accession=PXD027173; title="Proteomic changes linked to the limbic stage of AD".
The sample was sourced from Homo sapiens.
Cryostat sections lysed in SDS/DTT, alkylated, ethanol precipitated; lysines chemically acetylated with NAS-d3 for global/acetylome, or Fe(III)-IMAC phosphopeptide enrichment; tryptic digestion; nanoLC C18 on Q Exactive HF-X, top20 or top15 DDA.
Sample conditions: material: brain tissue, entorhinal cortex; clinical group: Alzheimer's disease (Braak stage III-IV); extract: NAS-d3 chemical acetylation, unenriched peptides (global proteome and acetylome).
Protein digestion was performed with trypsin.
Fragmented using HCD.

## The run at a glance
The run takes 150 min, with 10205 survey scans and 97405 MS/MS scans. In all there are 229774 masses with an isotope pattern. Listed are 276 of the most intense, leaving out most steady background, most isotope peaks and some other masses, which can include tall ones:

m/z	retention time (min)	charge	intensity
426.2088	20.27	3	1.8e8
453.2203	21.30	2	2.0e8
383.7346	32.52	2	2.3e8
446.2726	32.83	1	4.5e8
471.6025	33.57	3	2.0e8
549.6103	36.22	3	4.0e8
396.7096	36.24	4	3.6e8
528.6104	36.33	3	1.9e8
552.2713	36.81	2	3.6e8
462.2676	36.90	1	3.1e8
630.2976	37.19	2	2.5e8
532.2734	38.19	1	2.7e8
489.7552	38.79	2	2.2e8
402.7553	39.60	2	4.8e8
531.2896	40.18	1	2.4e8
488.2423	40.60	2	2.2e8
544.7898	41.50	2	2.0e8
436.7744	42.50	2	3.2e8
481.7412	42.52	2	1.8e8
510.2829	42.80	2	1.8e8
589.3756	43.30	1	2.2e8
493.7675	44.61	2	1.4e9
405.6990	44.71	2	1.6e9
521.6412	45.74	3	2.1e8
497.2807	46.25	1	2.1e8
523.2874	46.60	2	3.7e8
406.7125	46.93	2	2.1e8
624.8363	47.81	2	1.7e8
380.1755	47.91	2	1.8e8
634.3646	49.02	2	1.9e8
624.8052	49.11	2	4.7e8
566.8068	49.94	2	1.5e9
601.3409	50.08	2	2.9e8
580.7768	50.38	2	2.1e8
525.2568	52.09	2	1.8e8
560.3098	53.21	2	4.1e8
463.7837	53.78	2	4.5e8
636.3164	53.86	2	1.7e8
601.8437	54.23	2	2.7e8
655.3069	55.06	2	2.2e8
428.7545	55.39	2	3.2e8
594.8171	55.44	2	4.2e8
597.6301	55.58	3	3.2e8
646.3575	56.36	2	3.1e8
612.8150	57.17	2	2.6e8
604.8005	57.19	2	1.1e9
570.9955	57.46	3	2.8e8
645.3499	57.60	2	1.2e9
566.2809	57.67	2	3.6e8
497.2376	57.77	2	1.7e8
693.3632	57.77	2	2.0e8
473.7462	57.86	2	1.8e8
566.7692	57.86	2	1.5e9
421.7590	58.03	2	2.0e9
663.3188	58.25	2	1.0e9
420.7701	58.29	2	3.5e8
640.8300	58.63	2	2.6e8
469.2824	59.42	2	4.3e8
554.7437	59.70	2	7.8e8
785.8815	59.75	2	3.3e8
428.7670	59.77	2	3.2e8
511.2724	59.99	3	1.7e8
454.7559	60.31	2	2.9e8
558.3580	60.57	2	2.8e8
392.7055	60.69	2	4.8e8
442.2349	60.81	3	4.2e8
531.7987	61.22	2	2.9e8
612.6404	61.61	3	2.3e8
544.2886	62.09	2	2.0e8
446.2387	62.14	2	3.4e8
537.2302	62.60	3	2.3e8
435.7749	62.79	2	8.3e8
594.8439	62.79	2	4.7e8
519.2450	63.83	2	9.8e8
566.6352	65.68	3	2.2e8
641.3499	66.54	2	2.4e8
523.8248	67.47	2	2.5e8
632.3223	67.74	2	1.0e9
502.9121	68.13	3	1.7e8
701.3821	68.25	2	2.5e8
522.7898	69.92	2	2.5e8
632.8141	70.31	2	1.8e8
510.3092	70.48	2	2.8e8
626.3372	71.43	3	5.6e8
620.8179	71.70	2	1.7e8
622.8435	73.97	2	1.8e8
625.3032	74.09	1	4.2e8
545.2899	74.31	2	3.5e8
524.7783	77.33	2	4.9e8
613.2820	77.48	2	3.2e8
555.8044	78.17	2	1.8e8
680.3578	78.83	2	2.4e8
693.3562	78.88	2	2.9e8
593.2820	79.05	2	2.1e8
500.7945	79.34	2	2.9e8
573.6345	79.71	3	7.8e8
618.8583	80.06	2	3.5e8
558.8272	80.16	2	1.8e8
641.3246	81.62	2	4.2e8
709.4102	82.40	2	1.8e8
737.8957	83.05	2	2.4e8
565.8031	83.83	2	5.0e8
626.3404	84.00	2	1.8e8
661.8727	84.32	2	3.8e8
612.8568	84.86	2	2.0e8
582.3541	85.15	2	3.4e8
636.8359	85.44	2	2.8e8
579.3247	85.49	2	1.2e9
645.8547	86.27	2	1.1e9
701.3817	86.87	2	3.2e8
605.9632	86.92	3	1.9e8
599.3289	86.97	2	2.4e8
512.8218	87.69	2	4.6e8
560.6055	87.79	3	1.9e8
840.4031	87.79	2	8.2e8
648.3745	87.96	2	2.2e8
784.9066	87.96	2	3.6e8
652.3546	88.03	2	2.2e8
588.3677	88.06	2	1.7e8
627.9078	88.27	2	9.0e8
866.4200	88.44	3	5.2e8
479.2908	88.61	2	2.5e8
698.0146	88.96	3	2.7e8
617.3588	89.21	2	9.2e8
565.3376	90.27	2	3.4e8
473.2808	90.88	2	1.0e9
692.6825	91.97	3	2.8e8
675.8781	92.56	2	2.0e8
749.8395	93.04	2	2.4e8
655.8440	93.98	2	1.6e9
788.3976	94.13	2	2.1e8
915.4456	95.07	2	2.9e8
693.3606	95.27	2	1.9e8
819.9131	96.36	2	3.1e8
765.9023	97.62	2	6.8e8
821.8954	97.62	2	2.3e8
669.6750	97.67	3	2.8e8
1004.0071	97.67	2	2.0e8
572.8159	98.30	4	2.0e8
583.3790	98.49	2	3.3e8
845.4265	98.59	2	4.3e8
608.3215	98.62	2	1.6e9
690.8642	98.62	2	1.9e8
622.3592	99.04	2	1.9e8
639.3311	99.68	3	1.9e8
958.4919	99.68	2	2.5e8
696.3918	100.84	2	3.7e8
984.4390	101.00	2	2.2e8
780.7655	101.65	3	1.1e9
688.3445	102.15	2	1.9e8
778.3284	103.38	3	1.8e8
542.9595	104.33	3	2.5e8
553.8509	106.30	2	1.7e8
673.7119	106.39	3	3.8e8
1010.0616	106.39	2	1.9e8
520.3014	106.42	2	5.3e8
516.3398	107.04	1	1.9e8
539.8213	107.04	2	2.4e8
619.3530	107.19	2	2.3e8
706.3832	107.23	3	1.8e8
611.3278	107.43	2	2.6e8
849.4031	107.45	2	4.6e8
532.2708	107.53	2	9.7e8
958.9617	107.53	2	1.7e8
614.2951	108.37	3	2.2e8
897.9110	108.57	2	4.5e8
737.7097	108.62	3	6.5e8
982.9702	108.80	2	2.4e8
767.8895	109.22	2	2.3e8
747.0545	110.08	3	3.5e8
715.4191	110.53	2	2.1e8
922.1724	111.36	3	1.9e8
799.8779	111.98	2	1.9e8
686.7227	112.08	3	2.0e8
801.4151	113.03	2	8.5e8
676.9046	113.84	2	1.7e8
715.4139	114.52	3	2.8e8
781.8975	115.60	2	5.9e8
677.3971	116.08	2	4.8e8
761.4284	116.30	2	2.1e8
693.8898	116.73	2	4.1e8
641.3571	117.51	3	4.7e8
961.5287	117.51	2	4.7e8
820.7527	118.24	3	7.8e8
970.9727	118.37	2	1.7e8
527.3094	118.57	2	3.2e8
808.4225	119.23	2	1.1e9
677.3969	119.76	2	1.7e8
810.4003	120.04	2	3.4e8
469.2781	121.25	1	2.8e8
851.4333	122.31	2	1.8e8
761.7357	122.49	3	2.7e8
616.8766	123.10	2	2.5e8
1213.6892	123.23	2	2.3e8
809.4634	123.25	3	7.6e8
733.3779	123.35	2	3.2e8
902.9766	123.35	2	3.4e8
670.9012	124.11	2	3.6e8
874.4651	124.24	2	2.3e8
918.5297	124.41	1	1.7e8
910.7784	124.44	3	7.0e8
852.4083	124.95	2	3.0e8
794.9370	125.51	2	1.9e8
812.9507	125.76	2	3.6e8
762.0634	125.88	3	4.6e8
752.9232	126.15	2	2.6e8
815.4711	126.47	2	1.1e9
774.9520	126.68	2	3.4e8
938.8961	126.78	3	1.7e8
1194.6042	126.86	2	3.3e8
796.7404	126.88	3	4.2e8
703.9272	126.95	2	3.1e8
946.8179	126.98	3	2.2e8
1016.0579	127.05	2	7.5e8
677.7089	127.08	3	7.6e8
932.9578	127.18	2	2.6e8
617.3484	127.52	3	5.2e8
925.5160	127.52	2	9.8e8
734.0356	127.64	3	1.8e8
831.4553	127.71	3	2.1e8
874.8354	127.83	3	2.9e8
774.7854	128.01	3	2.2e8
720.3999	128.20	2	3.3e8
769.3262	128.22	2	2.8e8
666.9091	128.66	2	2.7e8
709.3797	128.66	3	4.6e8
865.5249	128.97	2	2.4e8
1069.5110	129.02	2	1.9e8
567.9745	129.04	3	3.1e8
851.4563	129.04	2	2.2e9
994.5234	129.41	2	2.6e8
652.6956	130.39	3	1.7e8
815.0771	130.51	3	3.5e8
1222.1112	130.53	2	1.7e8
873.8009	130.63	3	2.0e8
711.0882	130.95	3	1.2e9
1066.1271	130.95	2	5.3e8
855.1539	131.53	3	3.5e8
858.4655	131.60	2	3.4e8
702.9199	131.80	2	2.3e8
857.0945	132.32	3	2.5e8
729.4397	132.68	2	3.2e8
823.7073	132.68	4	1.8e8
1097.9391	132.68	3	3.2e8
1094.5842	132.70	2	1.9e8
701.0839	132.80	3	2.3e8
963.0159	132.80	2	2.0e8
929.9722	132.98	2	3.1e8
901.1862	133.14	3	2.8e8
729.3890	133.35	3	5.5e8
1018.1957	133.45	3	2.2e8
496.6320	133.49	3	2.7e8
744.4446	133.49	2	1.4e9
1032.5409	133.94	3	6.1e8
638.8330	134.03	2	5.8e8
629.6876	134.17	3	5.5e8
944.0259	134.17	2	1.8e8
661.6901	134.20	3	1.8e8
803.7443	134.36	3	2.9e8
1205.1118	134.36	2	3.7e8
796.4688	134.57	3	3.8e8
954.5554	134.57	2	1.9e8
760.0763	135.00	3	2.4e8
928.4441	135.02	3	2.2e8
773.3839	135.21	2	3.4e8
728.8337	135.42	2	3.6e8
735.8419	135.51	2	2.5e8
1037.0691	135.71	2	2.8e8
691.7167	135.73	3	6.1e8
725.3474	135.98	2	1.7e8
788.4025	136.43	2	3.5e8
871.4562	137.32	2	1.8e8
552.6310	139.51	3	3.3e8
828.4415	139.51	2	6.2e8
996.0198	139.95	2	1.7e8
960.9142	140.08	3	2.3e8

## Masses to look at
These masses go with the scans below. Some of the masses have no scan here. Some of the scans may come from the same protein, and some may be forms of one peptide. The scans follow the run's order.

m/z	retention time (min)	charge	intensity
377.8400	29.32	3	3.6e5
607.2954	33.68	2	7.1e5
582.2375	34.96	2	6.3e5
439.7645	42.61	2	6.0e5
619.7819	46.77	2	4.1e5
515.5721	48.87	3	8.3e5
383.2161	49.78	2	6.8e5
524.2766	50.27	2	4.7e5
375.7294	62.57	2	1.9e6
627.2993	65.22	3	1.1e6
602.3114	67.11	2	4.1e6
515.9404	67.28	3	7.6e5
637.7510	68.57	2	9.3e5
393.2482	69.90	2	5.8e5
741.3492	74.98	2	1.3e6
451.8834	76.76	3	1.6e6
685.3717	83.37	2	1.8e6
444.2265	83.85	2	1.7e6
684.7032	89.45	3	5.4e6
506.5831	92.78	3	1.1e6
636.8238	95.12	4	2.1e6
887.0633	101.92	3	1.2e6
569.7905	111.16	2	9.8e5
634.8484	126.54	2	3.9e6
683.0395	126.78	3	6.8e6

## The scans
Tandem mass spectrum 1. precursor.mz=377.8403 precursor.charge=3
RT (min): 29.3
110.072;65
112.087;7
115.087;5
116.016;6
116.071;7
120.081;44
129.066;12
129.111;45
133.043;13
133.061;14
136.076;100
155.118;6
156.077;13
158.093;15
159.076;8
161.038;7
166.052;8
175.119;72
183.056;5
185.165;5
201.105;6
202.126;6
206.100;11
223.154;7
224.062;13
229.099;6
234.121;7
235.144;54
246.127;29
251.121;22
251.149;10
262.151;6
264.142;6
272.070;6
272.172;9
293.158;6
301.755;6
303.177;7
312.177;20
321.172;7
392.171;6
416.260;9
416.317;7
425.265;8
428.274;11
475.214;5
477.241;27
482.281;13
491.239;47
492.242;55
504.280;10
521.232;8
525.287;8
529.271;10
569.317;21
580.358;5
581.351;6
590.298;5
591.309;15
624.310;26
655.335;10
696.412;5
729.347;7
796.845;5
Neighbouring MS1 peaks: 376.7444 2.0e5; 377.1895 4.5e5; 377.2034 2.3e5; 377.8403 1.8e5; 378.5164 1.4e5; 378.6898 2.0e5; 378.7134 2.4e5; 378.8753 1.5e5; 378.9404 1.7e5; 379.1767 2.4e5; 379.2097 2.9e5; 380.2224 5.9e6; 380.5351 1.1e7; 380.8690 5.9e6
Top hit: C(cam)IEC(cam)SGIHR (confident)
Ions assigned: 110.072 imm(H); 112.087 imm(R-NH3); 133.043 a_1; 158.093 y_1-NH3; 175.119 y_1; 246.127 a_2; 312.177 y_2; 425.265 y_3; 477.241 y_8-H2O++; 482.281 y_4; 569.317 y_5; 729.347 y_6

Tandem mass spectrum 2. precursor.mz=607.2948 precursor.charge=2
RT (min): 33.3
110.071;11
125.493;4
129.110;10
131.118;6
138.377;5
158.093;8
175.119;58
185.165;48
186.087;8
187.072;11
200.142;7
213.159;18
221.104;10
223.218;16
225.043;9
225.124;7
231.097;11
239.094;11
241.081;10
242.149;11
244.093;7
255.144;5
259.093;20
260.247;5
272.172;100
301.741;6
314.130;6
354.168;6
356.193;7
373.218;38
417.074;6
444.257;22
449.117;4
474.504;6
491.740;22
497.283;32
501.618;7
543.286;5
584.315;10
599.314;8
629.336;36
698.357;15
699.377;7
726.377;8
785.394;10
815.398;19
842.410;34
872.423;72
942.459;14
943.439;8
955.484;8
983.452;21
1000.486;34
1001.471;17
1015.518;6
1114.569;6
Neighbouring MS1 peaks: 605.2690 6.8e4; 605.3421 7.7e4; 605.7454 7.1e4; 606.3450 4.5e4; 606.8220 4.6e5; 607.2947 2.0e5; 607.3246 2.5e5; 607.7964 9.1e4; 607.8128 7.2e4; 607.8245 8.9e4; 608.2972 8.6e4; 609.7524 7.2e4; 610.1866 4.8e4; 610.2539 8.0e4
Top hit: EELGSNSPPQR (confident)
Ions assigned: 158.093 y_1-NH3; 175.119 y_1; 231.097 a_2; 241.081 b_2-H2O; 259.093 b_2; 354.168 b_3-H2O; 497.283 y_4; 584.315 y_5; 698.357 y_6; 785.394 y_7; 842.410 y_8

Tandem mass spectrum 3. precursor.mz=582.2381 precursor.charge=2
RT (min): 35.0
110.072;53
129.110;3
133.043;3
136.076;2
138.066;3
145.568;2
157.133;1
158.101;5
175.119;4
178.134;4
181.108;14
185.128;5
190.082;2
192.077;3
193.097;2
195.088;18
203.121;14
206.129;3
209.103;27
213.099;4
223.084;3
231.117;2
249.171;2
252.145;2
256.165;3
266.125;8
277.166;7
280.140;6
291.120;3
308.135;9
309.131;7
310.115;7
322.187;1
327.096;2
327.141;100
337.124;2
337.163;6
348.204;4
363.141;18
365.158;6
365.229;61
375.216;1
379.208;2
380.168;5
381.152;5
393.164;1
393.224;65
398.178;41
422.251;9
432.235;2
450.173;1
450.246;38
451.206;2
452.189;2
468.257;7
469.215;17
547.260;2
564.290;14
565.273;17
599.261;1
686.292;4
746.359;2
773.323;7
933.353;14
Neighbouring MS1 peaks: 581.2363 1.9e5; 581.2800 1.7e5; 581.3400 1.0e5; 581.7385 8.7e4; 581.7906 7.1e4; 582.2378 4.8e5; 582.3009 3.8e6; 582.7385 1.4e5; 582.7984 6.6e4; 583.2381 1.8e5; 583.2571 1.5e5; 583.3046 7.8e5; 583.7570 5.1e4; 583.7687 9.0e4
Top hit: MVC(cam)SSTC(cam)YR (fairly confident)
Ions assigned: 133.043 imm(C(cam)); 136.076 imm(Y); 175.119 y_1; 203.121 a_2; 231.117 b_2; 599.261 y_4; 686.292 y_5; 773.323 y_6; 933.353 y_7

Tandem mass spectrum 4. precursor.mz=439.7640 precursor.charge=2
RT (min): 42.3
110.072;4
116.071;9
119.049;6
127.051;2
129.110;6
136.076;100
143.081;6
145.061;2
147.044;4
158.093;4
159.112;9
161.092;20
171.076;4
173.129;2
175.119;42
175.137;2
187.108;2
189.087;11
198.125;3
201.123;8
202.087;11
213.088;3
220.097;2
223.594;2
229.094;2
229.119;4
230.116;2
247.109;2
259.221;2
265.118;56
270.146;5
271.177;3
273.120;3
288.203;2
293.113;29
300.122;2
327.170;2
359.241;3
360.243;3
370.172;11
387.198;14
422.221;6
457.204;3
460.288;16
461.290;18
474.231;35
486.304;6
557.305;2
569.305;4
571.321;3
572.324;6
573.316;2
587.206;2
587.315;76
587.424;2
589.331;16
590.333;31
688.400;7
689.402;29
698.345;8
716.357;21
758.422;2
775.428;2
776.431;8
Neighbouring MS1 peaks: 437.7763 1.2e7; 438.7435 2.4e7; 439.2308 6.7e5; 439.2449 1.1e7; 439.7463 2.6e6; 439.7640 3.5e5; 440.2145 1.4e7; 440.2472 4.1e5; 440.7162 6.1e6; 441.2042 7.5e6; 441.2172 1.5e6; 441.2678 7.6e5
Top hit: no peptide assigned

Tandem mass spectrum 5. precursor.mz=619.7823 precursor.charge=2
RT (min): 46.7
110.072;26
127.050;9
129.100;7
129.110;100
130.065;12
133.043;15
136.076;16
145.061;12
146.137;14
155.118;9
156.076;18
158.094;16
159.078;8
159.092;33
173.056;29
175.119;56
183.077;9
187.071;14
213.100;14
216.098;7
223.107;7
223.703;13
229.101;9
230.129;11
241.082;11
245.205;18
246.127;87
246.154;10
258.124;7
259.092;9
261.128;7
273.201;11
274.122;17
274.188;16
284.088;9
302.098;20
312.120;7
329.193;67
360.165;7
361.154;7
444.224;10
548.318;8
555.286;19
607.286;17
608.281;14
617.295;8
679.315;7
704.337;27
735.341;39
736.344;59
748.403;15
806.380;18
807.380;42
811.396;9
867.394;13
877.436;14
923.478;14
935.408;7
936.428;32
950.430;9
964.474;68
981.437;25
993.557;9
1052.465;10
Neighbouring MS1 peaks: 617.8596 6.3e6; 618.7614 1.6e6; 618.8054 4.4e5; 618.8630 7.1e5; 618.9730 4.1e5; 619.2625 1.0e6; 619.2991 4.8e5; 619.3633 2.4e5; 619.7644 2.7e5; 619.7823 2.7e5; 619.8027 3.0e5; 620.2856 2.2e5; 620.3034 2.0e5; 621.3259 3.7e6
Top hit: WANYSAEQNR (confident)
Ions assigned: 136.076 imm(Y); 158.094 y_1-NH3; 159.092 imm(W); 175.119 y_1; 230.129 a_2; 258.124 b_2; 617.295 y_5; 704.337 y_6; 867.394 y_7; 981.437 y_8; 1052.465 y_9

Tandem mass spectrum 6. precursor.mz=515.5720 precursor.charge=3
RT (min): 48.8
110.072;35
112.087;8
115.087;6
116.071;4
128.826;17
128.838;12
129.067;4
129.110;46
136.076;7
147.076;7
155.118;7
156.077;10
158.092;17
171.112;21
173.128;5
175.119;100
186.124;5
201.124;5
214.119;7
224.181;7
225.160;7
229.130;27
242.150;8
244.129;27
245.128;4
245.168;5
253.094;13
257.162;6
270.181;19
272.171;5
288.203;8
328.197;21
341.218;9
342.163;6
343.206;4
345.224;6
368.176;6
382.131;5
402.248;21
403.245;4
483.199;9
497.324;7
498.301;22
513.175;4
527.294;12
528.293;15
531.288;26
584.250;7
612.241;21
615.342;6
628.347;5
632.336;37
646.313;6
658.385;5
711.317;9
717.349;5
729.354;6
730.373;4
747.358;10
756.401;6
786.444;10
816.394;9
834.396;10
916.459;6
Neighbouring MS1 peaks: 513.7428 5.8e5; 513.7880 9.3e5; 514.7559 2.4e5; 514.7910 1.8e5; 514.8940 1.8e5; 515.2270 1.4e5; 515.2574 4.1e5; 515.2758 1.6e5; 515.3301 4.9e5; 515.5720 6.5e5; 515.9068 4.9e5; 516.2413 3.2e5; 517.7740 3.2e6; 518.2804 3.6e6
Top hit: VMHDEVSDTENIR (confident)
Ions assigned: 110.072 imm(H); 112.087 imm(R-NH3); 158.092 y_1-NH3; 175.119 y_1; 253.094 internal-HD; 288.203 y_2; 368.176 b_3; 402.248 y_3; 483.199 b_4; 513.175 internal-MHDE; 531.288 y_4; 584.250 a_5; 612.241 b_5; 632.336 y_5; 711.317 b_6; 729.354 y_6-H2O; 747.358 y_6; 816.394 y_7-H2O; 834.396 y_7

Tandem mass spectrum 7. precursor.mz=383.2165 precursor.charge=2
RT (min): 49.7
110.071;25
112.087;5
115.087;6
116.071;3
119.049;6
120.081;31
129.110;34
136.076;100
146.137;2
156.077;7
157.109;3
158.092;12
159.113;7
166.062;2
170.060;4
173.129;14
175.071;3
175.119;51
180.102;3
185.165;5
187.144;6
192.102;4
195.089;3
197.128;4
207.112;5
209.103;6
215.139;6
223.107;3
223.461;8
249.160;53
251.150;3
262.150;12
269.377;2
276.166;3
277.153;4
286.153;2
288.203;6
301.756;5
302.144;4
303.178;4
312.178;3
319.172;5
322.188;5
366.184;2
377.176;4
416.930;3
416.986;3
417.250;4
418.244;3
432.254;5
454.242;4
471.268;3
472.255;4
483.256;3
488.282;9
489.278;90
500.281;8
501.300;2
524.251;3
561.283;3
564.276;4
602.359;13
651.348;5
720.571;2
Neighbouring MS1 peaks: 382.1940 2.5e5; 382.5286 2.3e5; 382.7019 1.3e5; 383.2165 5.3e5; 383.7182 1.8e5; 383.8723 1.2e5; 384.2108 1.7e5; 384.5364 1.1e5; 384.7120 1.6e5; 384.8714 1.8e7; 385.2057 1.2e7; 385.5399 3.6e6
Top hit: YIGLGSR (confident)
Ions assigned: 112.087 imm(R-NH3); 136.076 imm(Y); 157.109 y_1-H2O; 158.092 y_1-NH3; 175.119 y_1; 249.160 a_2; 262.150 y_2; 277.153 b_2; 302.144 y_3-NH3; 319.172 y_3; 432.254 y_4; 471.268 y_5-H2O; 472.255 y_5-NH3; 489.278 y_5; 602.359 y_6

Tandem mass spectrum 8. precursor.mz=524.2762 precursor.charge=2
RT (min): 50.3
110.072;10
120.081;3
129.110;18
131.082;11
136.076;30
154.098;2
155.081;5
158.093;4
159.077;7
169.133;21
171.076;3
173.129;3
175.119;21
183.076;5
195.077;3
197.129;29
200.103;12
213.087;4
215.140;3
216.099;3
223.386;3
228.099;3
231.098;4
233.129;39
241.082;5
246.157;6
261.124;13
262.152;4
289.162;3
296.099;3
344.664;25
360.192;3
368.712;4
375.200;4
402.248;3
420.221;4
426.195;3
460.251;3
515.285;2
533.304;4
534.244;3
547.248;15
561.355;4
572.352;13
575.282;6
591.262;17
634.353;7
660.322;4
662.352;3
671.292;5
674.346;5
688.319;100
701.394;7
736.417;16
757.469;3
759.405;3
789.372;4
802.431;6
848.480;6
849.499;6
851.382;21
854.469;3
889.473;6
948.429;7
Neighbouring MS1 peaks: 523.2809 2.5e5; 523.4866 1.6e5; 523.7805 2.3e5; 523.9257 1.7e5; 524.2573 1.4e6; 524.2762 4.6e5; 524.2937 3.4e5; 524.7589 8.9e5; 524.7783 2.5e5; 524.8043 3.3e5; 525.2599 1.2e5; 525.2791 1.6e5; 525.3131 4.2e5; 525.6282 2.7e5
Top hit: SASTEGLLNR (fairly confident)
Ions assigned: 131.082 a_2; 158.093 y_1-NH3; 159.077 b_2; 175.119 y_1; 228.099 b_3-H2O; 289.162 y_2; 402.248 y_3; 572.352 y_5; 701.394 y_6; 889.473 y_8

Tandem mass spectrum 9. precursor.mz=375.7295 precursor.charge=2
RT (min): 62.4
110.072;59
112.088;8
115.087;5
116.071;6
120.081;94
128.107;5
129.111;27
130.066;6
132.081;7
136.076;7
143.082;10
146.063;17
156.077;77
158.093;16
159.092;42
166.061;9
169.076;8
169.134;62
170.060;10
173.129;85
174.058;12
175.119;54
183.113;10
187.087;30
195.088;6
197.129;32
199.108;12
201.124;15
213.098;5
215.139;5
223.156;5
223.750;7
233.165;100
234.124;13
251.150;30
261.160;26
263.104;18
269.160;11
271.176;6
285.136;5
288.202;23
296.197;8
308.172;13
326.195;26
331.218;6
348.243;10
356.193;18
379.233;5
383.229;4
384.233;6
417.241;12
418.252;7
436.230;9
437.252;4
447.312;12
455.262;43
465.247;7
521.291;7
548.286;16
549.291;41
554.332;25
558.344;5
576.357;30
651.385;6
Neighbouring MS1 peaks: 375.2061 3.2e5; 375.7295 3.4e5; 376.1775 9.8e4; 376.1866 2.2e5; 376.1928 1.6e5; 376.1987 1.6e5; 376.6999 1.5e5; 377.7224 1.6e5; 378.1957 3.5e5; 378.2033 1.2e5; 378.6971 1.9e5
Top hit: VPVVSLH (confident)
Ions assigned: 110.072 imm(H); 156.077 y_1; 169.134 a_2; 197.129 b_2; 251.150 y_2-H2O; 269.160 y_2; 296.197 b_3; 326.195 y_6++; 356.193 y_3; 383.229 internal-PVVS; 437.252 y_4-H2O; 455.262 y_4; 554.332 y_5; 651.385 y_6

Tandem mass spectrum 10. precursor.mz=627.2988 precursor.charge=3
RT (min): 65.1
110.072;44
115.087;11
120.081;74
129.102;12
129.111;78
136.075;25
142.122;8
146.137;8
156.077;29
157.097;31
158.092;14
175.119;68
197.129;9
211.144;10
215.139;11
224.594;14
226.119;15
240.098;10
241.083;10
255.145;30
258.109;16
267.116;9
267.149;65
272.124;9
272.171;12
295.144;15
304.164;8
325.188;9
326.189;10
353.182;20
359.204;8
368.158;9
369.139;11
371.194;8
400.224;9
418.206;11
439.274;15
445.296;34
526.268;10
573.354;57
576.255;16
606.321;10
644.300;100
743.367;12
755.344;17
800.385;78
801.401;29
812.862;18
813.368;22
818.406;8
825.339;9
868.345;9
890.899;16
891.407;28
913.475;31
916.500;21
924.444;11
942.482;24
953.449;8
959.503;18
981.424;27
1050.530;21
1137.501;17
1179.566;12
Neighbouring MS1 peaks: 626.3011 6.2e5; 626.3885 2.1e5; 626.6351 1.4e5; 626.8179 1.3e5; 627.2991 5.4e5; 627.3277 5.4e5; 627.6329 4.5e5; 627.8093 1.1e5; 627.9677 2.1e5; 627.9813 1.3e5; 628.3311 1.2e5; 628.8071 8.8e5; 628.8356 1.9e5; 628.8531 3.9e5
Top hit: VGVDSDQEHLGVPENER (confident)
Ions assigned: 110.072 imm(H); 129.102 a_2; 157.097 b_2; 158.092 y_1-NH3; 175.119 y_1; 272.124 internal-GVD; 304.164 y_2; 353.182 b_4-H2O; 371.194 b_4; 418.206 y_3; 644.300 y_5; 743.367 y_6; 755.344 y_13++; 800.385 y_7; 812.862 y_14++; 813.368 y_14++ M+1; 890.899 y_16++; 891.407 y_16++ M+1; 913.475 y_8; 1050.530 y_9; 1137.501 b_11; 1179.566 y_10

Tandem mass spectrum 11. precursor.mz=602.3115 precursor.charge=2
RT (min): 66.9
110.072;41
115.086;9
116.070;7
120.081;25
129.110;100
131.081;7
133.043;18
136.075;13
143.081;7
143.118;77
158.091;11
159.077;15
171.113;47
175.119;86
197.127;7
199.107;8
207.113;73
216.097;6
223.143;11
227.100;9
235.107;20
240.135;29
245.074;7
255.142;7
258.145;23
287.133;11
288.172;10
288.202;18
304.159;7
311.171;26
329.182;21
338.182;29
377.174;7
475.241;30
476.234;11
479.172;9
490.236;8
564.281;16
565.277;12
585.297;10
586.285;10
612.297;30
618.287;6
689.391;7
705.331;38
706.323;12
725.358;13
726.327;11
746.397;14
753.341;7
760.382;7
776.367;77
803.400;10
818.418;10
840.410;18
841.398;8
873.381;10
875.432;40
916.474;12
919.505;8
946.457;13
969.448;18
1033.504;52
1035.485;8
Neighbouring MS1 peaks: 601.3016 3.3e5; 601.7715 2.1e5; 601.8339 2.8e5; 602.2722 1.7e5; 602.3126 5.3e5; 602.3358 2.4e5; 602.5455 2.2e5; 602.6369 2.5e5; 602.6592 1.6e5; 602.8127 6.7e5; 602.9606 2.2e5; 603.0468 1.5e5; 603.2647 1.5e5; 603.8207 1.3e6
Top hit: AVSAVASQWER (confident)
Ions assigned: 131.081 internal-SA-CO; 143.118 a_2; 158.091 y_1-NH3; 159.077 internal-SA; 171.113 b_2; 175.119 y_1; 216.097 internal-SQ; 240.135 b_3-H2O; 258.145 b_3; 287.133 y_2-NH3; 304.159 y_2; 311.171 b_4-H2O; 329.182 b_4; 490.236 y_3; 618.287 y_4; 705.331 y_5; 776.367 y_6; 875.432 y_7; 946.457 y_8; 1033.504 y_9

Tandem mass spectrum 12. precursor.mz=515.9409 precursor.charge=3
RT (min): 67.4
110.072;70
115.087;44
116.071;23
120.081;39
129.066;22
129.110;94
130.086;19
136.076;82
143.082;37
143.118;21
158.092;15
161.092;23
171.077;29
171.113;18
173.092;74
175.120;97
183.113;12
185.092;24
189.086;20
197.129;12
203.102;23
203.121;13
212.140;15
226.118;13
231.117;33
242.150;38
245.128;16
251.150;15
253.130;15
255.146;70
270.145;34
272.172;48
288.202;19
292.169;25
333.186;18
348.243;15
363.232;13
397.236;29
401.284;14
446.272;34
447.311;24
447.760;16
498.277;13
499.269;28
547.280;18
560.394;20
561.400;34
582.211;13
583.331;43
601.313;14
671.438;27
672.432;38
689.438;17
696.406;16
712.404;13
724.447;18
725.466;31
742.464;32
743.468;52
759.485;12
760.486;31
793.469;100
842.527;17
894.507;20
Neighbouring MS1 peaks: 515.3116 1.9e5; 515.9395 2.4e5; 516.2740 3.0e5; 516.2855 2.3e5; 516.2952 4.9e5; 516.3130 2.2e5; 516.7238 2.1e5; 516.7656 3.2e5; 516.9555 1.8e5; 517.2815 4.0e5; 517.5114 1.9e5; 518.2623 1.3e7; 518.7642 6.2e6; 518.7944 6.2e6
Top hit: AATTSGYTPLHLSAR (confident)
Ions assigned: 110.072 imm(H); 115.087 a_2; 136.076 imm(Y); 143.082 b_2; 158.092 y_1-NH3; 175.120 y_1; 226.118 b_3-H2O; 292.169 y_5++; 333.186 y_3; 397.236 y_7++; 446.272 y_4; 447.760 y_8++; 583.331 y_5; 601.313 y_11++; 696.406 y_6; 793.469 y_7; 894.507 y_8

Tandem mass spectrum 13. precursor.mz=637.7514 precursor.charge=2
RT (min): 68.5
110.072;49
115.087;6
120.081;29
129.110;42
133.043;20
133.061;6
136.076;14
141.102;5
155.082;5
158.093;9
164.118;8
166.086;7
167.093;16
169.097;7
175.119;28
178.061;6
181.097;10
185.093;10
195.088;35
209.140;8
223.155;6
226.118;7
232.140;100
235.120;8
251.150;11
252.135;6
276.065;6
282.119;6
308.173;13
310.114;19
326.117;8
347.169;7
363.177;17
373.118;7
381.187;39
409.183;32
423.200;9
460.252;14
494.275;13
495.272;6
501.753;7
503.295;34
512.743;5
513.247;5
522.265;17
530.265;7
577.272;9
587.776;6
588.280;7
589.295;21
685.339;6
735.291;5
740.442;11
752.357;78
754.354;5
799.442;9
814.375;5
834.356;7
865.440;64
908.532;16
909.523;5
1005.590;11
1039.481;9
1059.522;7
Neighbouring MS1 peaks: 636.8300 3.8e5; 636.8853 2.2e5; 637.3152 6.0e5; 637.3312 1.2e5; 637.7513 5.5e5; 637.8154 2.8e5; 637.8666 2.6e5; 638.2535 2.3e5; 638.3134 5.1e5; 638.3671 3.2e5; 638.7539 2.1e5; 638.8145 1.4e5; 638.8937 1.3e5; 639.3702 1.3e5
Top hit: DPC(cam)PHQVDC(cam)F (leaning)
Ions assigned: 110.072 imm(H); 120.081 imm(F); 133.043 imm(C(cam)); 166.086 y_1; 185.093 a_2; 326.117 y_2; 373.118 b_3; 735.291 b_6; 834.356 b_7

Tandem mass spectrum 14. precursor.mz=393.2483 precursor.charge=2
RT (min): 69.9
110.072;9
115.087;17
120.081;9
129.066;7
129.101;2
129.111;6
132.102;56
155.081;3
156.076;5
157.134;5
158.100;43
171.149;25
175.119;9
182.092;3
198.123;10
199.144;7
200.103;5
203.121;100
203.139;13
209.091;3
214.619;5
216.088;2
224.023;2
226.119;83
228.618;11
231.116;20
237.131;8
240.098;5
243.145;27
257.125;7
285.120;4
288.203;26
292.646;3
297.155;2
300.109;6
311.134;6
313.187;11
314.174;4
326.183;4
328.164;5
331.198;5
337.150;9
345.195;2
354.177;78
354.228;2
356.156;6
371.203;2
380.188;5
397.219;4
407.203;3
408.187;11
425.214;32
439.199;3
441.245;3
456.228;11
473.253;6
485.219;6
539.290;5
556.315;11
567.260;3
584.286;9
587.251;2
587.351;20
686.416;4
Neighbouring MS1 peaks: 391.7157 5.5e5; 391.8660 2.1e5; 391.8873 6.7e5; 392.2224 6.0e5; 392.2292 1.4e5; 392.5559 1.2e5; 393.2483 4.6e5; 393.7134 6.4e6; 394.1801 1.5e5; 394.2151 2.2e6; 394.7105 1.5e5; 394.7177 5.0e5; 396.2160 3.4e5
Top hit: VVALDLR (fairly confident)
Ions assigned: 171.149 a_2; 175.119 y_1; 199.144 b_2; 288.203 y_2; 587.351 y_5; 686.416 y_6

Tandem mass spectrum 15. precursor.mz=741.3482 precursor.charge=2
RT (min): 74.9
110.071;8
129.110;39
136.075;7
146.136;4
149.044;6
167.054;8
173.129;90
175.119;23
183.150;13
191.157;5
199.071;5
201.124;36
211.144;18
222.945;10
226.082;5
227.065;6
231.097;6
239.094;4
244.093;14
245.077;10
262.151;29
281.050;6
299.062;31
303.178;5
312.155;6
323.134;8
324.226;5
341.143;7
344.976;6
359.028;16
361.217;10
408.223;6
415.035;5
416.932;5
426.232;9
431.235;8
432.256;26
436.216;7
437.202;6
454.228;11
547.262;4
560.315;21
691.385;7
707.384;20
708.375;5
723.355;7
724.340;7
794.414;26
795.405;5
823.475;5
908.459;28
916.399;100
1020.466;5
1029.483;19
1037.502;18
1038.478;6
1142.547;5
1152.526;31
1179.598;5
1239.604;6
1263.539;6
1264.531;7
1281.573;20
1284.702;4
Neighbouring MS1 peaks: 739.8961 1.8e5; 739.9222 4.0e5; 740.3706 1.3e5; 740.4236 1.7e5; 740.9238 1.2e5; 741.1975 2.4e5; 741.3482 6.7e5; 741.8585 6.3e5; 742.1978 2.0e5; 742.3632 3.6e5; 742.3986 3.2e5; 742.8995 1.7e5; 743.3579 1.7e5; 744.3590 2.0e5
Top hit: SLEDENSFQAVSR (confident)
Ions assigned: 173.129 a_2; 175.119 y_1; 201.124 b_2; 226.082 internal-EN-H2O; 227.065 internal-ED-H2O; 244.093 internal-EN; 245.077 internal-ED; 262.151 y_2; 312.155 b_3-H2O; 361.217 y_3; 432.256 y_4; 560.315 y_5; 707.384 y_6; 794.414 y_7; 908.459 y_8; 1020.466 y_9-NH3; 1037.502 y_9; 1152.526 y_10; 1281.573 y_11

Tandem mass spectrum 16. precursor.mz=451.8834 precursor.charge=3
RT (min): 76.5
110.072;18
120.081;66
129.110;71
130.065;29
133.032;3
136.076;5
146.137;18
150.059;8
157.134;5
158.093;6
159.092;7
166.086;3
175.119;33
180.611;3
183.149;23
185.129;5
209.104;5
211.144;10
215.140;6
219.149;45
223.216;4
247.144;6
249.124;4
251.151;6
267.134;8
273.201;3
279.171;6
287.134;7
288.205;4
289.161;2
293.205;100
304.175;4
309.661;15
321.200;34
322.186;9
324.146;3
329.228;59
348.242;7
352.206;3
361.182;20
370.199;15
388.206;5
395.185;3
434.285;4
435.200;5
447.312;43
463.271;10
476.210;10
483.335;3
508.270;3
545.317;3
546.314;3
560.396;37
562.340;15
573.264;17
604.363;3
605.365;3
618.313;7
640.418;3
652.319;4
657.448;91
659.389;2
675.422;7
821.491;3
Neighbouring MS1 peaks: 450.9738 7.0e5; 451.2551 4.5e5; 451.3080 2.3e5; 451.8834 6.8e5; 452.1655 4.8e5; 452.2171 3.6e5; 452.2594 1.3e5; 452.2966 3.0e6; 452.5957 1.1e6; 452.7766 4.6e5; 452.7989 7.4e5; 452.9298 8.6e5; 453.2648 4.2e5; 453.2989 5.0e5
Top hit: IAHWWSPDGER (fairly confident)
Ions assigned: 110.072 imm(H); 157.134 a_2; 158.093 y_1-NH3; 159.092 imm(W); 175.119 y_1; 185.129 b_2; 287.134 y_5++; 304.175 b_3-H2O; 322.186 b_3; 361.182 y_3; 476.210 y_4; 508.270 b_4; 573.264 y_5

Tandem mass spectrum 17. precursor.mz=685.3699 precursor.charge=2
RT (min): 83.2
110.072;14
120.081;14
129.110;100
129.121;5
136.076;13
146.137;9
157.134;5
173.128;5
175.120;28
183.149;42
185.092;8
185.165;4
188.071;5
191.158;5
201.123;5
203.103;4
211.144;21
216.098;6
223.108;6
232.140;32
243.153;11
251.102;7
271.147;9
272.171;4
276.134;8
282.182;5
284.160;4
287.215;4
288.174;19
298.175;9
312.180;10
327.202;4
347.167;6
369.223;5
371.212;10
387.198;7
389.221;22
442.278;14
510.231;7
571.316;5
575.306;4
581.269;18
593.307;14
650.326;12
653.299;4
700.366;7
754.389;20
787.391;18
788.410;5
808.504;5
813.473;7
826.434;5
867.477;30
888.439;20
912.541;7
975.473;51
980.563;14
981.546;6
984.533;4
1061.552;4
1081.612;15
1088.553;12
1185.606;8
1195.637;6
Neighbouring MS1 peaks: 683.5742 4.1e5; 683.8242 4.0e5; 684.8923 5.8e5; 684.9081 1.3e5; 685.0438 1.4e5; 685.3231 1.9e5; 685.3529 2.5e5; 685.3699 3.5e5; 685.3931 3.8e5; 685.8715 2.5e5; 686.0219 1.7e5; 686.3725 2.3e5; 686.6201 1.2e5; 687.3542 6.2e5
Top hit: LAPLSTSEEPLGR (confident)
Ions assigned: 157.134 a_2; 175.120 y_1; 232.140 y_2; 282.182 b_3; 298.175 internal-PLS; 442.278 y_4; 571.316 y_5; 593.307 y_11++; 700.366 y_6; 787.391 y_7; 888.439 y_8; 975.473 y_9; 1088.553 y_10; 1185.606 y_11; 1195.637 b_12

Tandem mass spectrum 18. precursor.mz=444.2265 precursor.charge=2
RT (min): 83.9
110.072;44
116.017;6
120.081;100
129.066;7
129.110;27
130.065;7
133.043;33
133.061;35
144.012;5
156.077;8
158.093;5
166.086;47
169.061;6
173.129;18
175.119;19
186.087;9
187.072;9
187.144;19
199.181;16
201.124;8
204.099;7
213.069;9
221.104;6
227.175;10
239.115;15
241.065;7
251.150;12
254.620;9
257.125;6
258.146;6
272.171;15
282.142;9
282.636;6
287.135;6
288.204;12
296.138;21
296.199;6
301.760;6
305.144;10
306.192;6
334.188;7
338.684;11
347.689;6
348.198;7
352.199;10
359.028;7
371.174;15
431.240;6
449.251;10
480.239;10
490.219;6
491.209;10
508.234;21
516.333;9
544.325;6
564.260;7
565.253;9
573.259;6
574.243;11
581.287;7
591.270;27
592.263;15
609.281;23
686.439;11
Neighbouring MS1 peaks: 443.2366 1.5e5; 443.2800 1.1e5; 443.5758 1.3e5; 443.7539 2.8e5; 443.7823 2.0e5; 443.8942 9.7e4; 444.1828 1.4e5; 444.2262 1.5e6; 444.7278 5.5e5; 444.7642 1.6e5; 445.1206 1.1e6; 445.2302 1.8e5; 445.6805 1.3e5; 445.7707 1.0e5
Top hit: C(cam)PLHTIF (leaning)
Ions assigned: 110.072 imm(H); 120.081 imm(F); 133.043 a_1; 166.086 y_1; 221.104 internal-HT-H2O; 239.115 internal-HT; 251.150 internal-LH; 254.620 b_4++; 296.138 b_5-H2O++; 305.144 b_5++; 334.188 internal-LHT-H2O; 352.199 internal-LHT; 371.174 b_3; 449.251 internal-PLHT; 480.239 a_4; 490.219 b_4-H2O; 508.234 b_4; 581.287 a_5; 591.270 b_5-H2O; 609.281 b_5

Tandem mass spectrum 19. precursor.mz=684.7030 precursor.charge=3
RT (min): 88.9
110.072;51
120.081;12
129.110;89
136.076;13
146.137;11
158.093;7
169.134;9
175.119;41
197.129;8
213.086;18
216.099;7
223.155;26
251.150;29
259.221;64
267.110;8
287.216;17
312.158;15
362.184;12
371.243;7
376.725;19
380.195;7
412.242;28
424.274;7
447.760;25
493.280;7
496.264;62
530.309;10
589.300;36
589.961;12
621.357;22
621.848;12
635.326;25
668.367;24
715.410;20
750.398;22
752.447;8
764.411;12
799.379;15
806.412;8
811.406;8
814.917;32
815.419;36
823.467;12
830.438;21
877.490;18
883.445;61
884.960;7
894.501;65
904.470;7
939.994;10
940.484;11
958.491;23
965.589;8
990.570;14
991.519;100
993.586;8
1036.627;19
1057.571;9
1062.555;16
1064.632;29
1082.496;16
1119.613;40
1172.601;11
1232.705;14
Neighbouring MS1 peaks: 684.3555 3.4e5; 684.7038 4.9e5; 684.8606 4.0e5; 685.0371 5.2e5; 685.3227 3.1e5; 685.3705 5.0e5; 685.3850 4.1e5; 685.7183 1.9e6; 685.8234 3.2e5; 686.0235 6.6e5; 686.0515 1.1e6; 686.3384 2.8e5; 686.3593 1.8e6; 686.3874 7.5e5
Top hit: not identified
Several fragments fit a peptide of similar m/z: HLEIIYAINQR (2+), giving 175.119 y_1; 251.150 b_2; 380.195 b_3; 493.280 b_4; 877.490 y_7; 990.570 y_8; 1119.613 y_9; 1232.705 y_10

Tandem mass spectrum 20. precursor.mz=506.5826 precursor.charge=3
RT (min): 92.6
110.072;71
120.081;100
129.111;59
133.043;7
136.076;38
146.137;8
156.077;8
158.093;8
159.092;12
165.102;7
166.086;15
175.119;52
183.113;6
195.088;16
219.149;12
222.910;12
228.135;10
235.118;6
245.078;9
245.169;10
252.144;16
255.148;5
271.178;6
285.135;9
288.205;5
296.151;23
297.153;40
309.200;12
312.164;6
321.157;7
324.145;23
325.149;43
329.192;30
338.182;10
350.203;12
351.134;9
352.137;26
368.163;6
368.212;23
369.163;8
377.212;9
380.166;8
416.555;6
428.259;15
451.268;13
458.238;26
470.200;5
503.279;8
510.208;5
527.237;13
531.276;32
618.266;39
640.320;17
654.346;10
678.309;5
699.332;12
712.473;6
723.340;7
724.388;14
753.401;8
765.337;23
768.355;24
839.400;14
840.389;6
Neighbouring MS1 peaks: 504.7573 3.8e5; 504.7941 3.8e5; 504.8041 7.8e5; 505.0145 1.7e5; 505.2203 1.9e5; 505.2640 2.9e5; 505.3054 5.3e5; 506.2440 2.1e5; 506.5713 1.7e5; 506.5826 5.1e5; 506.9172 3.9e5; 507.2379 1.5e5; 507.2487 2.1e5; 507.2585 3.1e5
Top hit: NQHFLLFC(cam)EGPR (confident)
Ions assigned: 110.072 imm(H); 120.081 imm(F); 133.043 imm(C(cam)); 158.093 y_1-NH3; 165.102 y_3++; 175.119 y_1; 255.148 y_2-NH3; 312.164 y_3-NH3; 329.192 y_3; 377.212 b_6++; 380.166 b_3; 458.238 y_4; 510.208 b_4-NH3; 527.237 b_4; 618.266 y_5; 640.320 b_5; 753.401 b_6; 765.337 y_6

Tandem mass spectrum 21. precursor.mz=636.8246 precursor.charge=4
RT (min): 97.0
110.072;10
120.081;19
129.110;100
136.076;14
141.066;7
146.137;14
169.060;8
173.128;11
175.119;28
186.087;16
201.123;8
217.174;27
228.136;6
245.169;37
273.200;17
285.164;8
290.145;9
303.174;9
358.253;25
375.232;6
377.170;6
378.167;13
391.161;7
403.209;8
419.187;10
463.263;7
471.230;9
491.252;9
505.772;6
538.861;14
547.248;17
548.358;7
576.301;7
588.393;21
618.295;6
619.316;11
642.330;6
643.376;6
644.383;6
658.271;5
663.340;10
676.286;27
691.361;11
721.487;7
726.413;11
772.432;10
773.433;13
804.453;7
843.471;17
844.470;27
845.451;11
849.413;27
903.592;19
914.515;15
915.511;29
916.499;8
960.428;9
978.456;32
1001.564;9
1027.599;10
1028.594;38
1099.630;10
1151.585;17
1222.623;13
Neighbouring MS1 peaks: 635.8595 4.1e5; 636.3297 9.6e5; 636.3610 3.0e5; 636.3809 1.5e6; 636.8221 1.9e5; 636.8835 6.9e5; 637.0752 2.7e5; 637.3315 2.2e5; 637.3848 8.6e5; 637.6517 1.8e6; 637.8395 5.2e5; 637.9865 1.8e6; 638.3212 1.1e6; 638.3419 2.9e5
Top hit: NANVNLSNKSGLT(ph)PLHLAAQEDR selected as M+2 (doubtful) or NANVNLS(ph)NKSGLTPLHLAAQEDR selected as M+2 (doubtful)
Localization is not certain.
Ions assigned for the leading candidate: 110.072 imm(H); 169.060 b_2-NH3; 175.119 y_1; 186.087 b_2; 290.145 y_2; 419.187 y_3; 547.248 y_4; 642.330 b_18+++; 849.413 y_15-H2O++

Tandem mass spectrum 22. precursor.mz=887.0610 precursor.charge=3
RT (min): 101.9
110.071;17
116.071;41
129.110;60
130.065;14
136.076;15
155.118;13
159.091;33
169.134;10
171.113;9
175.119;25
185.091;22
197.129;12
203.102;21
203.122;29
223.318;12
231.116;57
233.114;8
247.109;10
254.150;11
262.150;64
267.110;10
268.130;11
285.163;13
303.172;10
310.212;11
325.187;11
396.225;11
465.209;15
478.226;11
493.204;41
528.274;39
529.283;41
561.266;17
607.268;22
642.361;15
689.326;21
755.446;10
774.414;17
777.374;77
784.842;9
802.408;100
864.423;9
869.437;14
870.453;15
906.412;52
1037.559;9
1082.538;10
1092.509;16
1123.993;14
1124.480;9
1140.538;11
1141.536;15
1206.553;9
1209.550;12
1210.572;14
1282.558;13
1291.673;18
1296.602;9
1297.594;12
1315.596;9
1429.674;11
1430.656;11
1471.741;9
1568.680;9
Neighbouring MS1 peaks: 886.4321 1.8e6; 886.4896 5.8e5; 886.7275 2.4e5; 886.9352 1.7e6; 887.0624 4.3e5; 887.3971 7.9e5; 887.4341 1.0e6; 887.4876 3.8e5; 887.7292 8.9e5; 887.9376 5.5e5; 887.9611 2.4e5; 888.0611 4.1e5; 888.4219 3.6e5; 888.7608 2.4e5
Top hit: PSTQPRPDSWGEDNWEGLETDSR (fairly confident)
Ions assigned: 159.091 imm(W); 175.119 y_1; 185.091 b_2; 262.150 y_2; 268.130 b_3-H2O; 478.226 y_4; 607.268 y_5; 777.374 y_7; 906.412 y_8; 1092.509 y_9; 1206.553 y_10; 1209.550 b_11

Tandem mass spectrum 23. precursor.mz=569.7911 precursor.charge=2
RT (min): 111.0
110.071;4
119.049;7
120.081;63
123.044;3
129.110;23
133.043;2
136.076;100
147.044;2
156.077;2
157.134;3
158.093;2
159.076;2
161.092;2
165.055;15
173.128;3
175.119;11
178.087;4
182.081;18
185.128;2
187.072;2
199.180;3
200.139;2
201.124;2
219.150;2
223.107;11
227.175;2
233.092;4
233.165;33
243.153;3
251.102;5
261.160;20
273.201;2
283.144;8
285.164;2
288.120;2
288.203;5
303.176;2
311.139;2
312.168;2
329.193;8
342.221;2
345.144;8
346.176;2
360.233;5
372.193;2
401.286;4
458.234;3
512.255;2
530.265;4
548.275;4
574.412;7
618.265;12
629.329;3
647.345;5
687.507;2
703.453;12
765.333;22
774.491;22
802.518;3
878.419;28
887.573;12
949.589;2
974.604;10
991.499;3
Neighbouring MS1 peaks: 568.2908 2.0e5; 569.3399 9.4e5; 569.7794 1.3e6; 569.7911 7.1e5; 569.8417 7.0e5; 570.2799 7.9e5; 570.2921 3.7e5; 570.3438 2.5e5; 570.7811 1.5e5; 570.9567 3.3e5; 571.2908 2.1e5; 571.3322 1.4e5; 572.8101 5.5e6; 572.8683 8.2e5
Relative to scan 20, the neutral mass is about 379.16 Da lighter. Shared peaks include scan 20's y_1, y_3, y_4, y_5 and y_6. Shifted by that mass: scan 20's b_5 to 261.160 (b_2 here).
Top hit: FLLFC(cam)EGPR (confident)
Ions assigned: 120.081 imm(F); 133.043 imm(C(cam)); 158.093 y_1-NH3; 175.119 y_1; 233.165 a_2; 261.160 b_2; 312.168 y_3-NH3; 329.193 y_3; 458.234 y_4; 618.265 y_5; 765.333 y_6; 878.419 y_7; 991.499 y_8

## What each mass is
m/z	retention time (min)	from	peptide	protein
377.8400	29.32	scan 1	C(cam)IEC(cam)SGIHR	AGAP2 (or a close relative)
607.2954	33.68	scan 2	EELGSNSPPQR	a variant or close relative of DPP10
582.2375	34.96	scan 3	MVC(cam)SSTC(cam)YR	SARS2
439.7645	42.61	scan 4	not assigned	-
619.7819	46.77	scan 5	WANYSAEQNR	GJA1
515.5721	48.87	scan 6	VMHDEVSDTENIR	RASGRF2
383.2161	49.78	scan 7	YIGLGSR	ABHD17B (or a close relative)
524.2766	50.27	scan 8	SASTEGLLNR	DPP10
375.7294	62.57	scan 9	VPVVSLH	DPP10
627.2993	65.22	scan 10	VGVDSDQEHLGVPENER	SLC9A6
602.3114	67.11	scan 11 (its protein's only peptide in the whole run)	AVSAVASQWER	OSBPL1A (or a close relative) (rests on one peptide)
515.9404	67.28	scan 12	AATTSGYTPLHLSAR	ANK3
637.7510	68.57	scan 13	DPC(cam)PHQVDC(cam)F (uncertain)	GJA1, if the peptide is right
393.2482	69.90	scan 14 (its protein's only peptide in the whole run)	VVALDLR	EPHX4 (rests on one peptide)
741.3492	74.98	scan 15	SLEDENSFQAVSR	AGAP2
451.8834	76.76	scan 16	IAHWWSPDGER	DPP10
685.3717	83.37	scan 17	LAPLSTSEEPLGR	AGAP2
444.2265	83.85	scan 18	C(cam)PLHTIF (uncertain)	PFKFB2, if the peptide is right
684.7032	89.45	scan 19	not assigned	-
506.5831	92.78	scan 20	NQHFLLFC(cam)EGPR	DPP10
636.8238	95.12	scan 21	NANVNLSNKSGLT(ph)PLHLAAQEDR selected as M+2 (only a guess)	ANK3, if the peptide is right
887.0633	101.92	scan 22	PSTQPRPDSWGEDNWEGLETDSR	SCYL1
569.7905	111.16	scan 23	FLLFC(cam)EGPR	DPP10
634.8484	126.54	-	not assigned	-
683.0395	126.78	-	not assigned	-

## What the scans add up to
- Scans 1, 15 and 17: 3 peptides of Arf-GAP with GTPase, ANK repeat and PH domain-containing protein 2 (AGAP2, Q99490). These scans cover residues 480-492, 966-974 and 1044-1056 of its 1192 residues. 1 of the peptides could also come from a close relative.
- Scans 2, 8, 9, 16, 20 and 23: 6 peptides of Inactive dipeptidyl peptidase 10 (DPP10, Q8N608) or of its close relatives.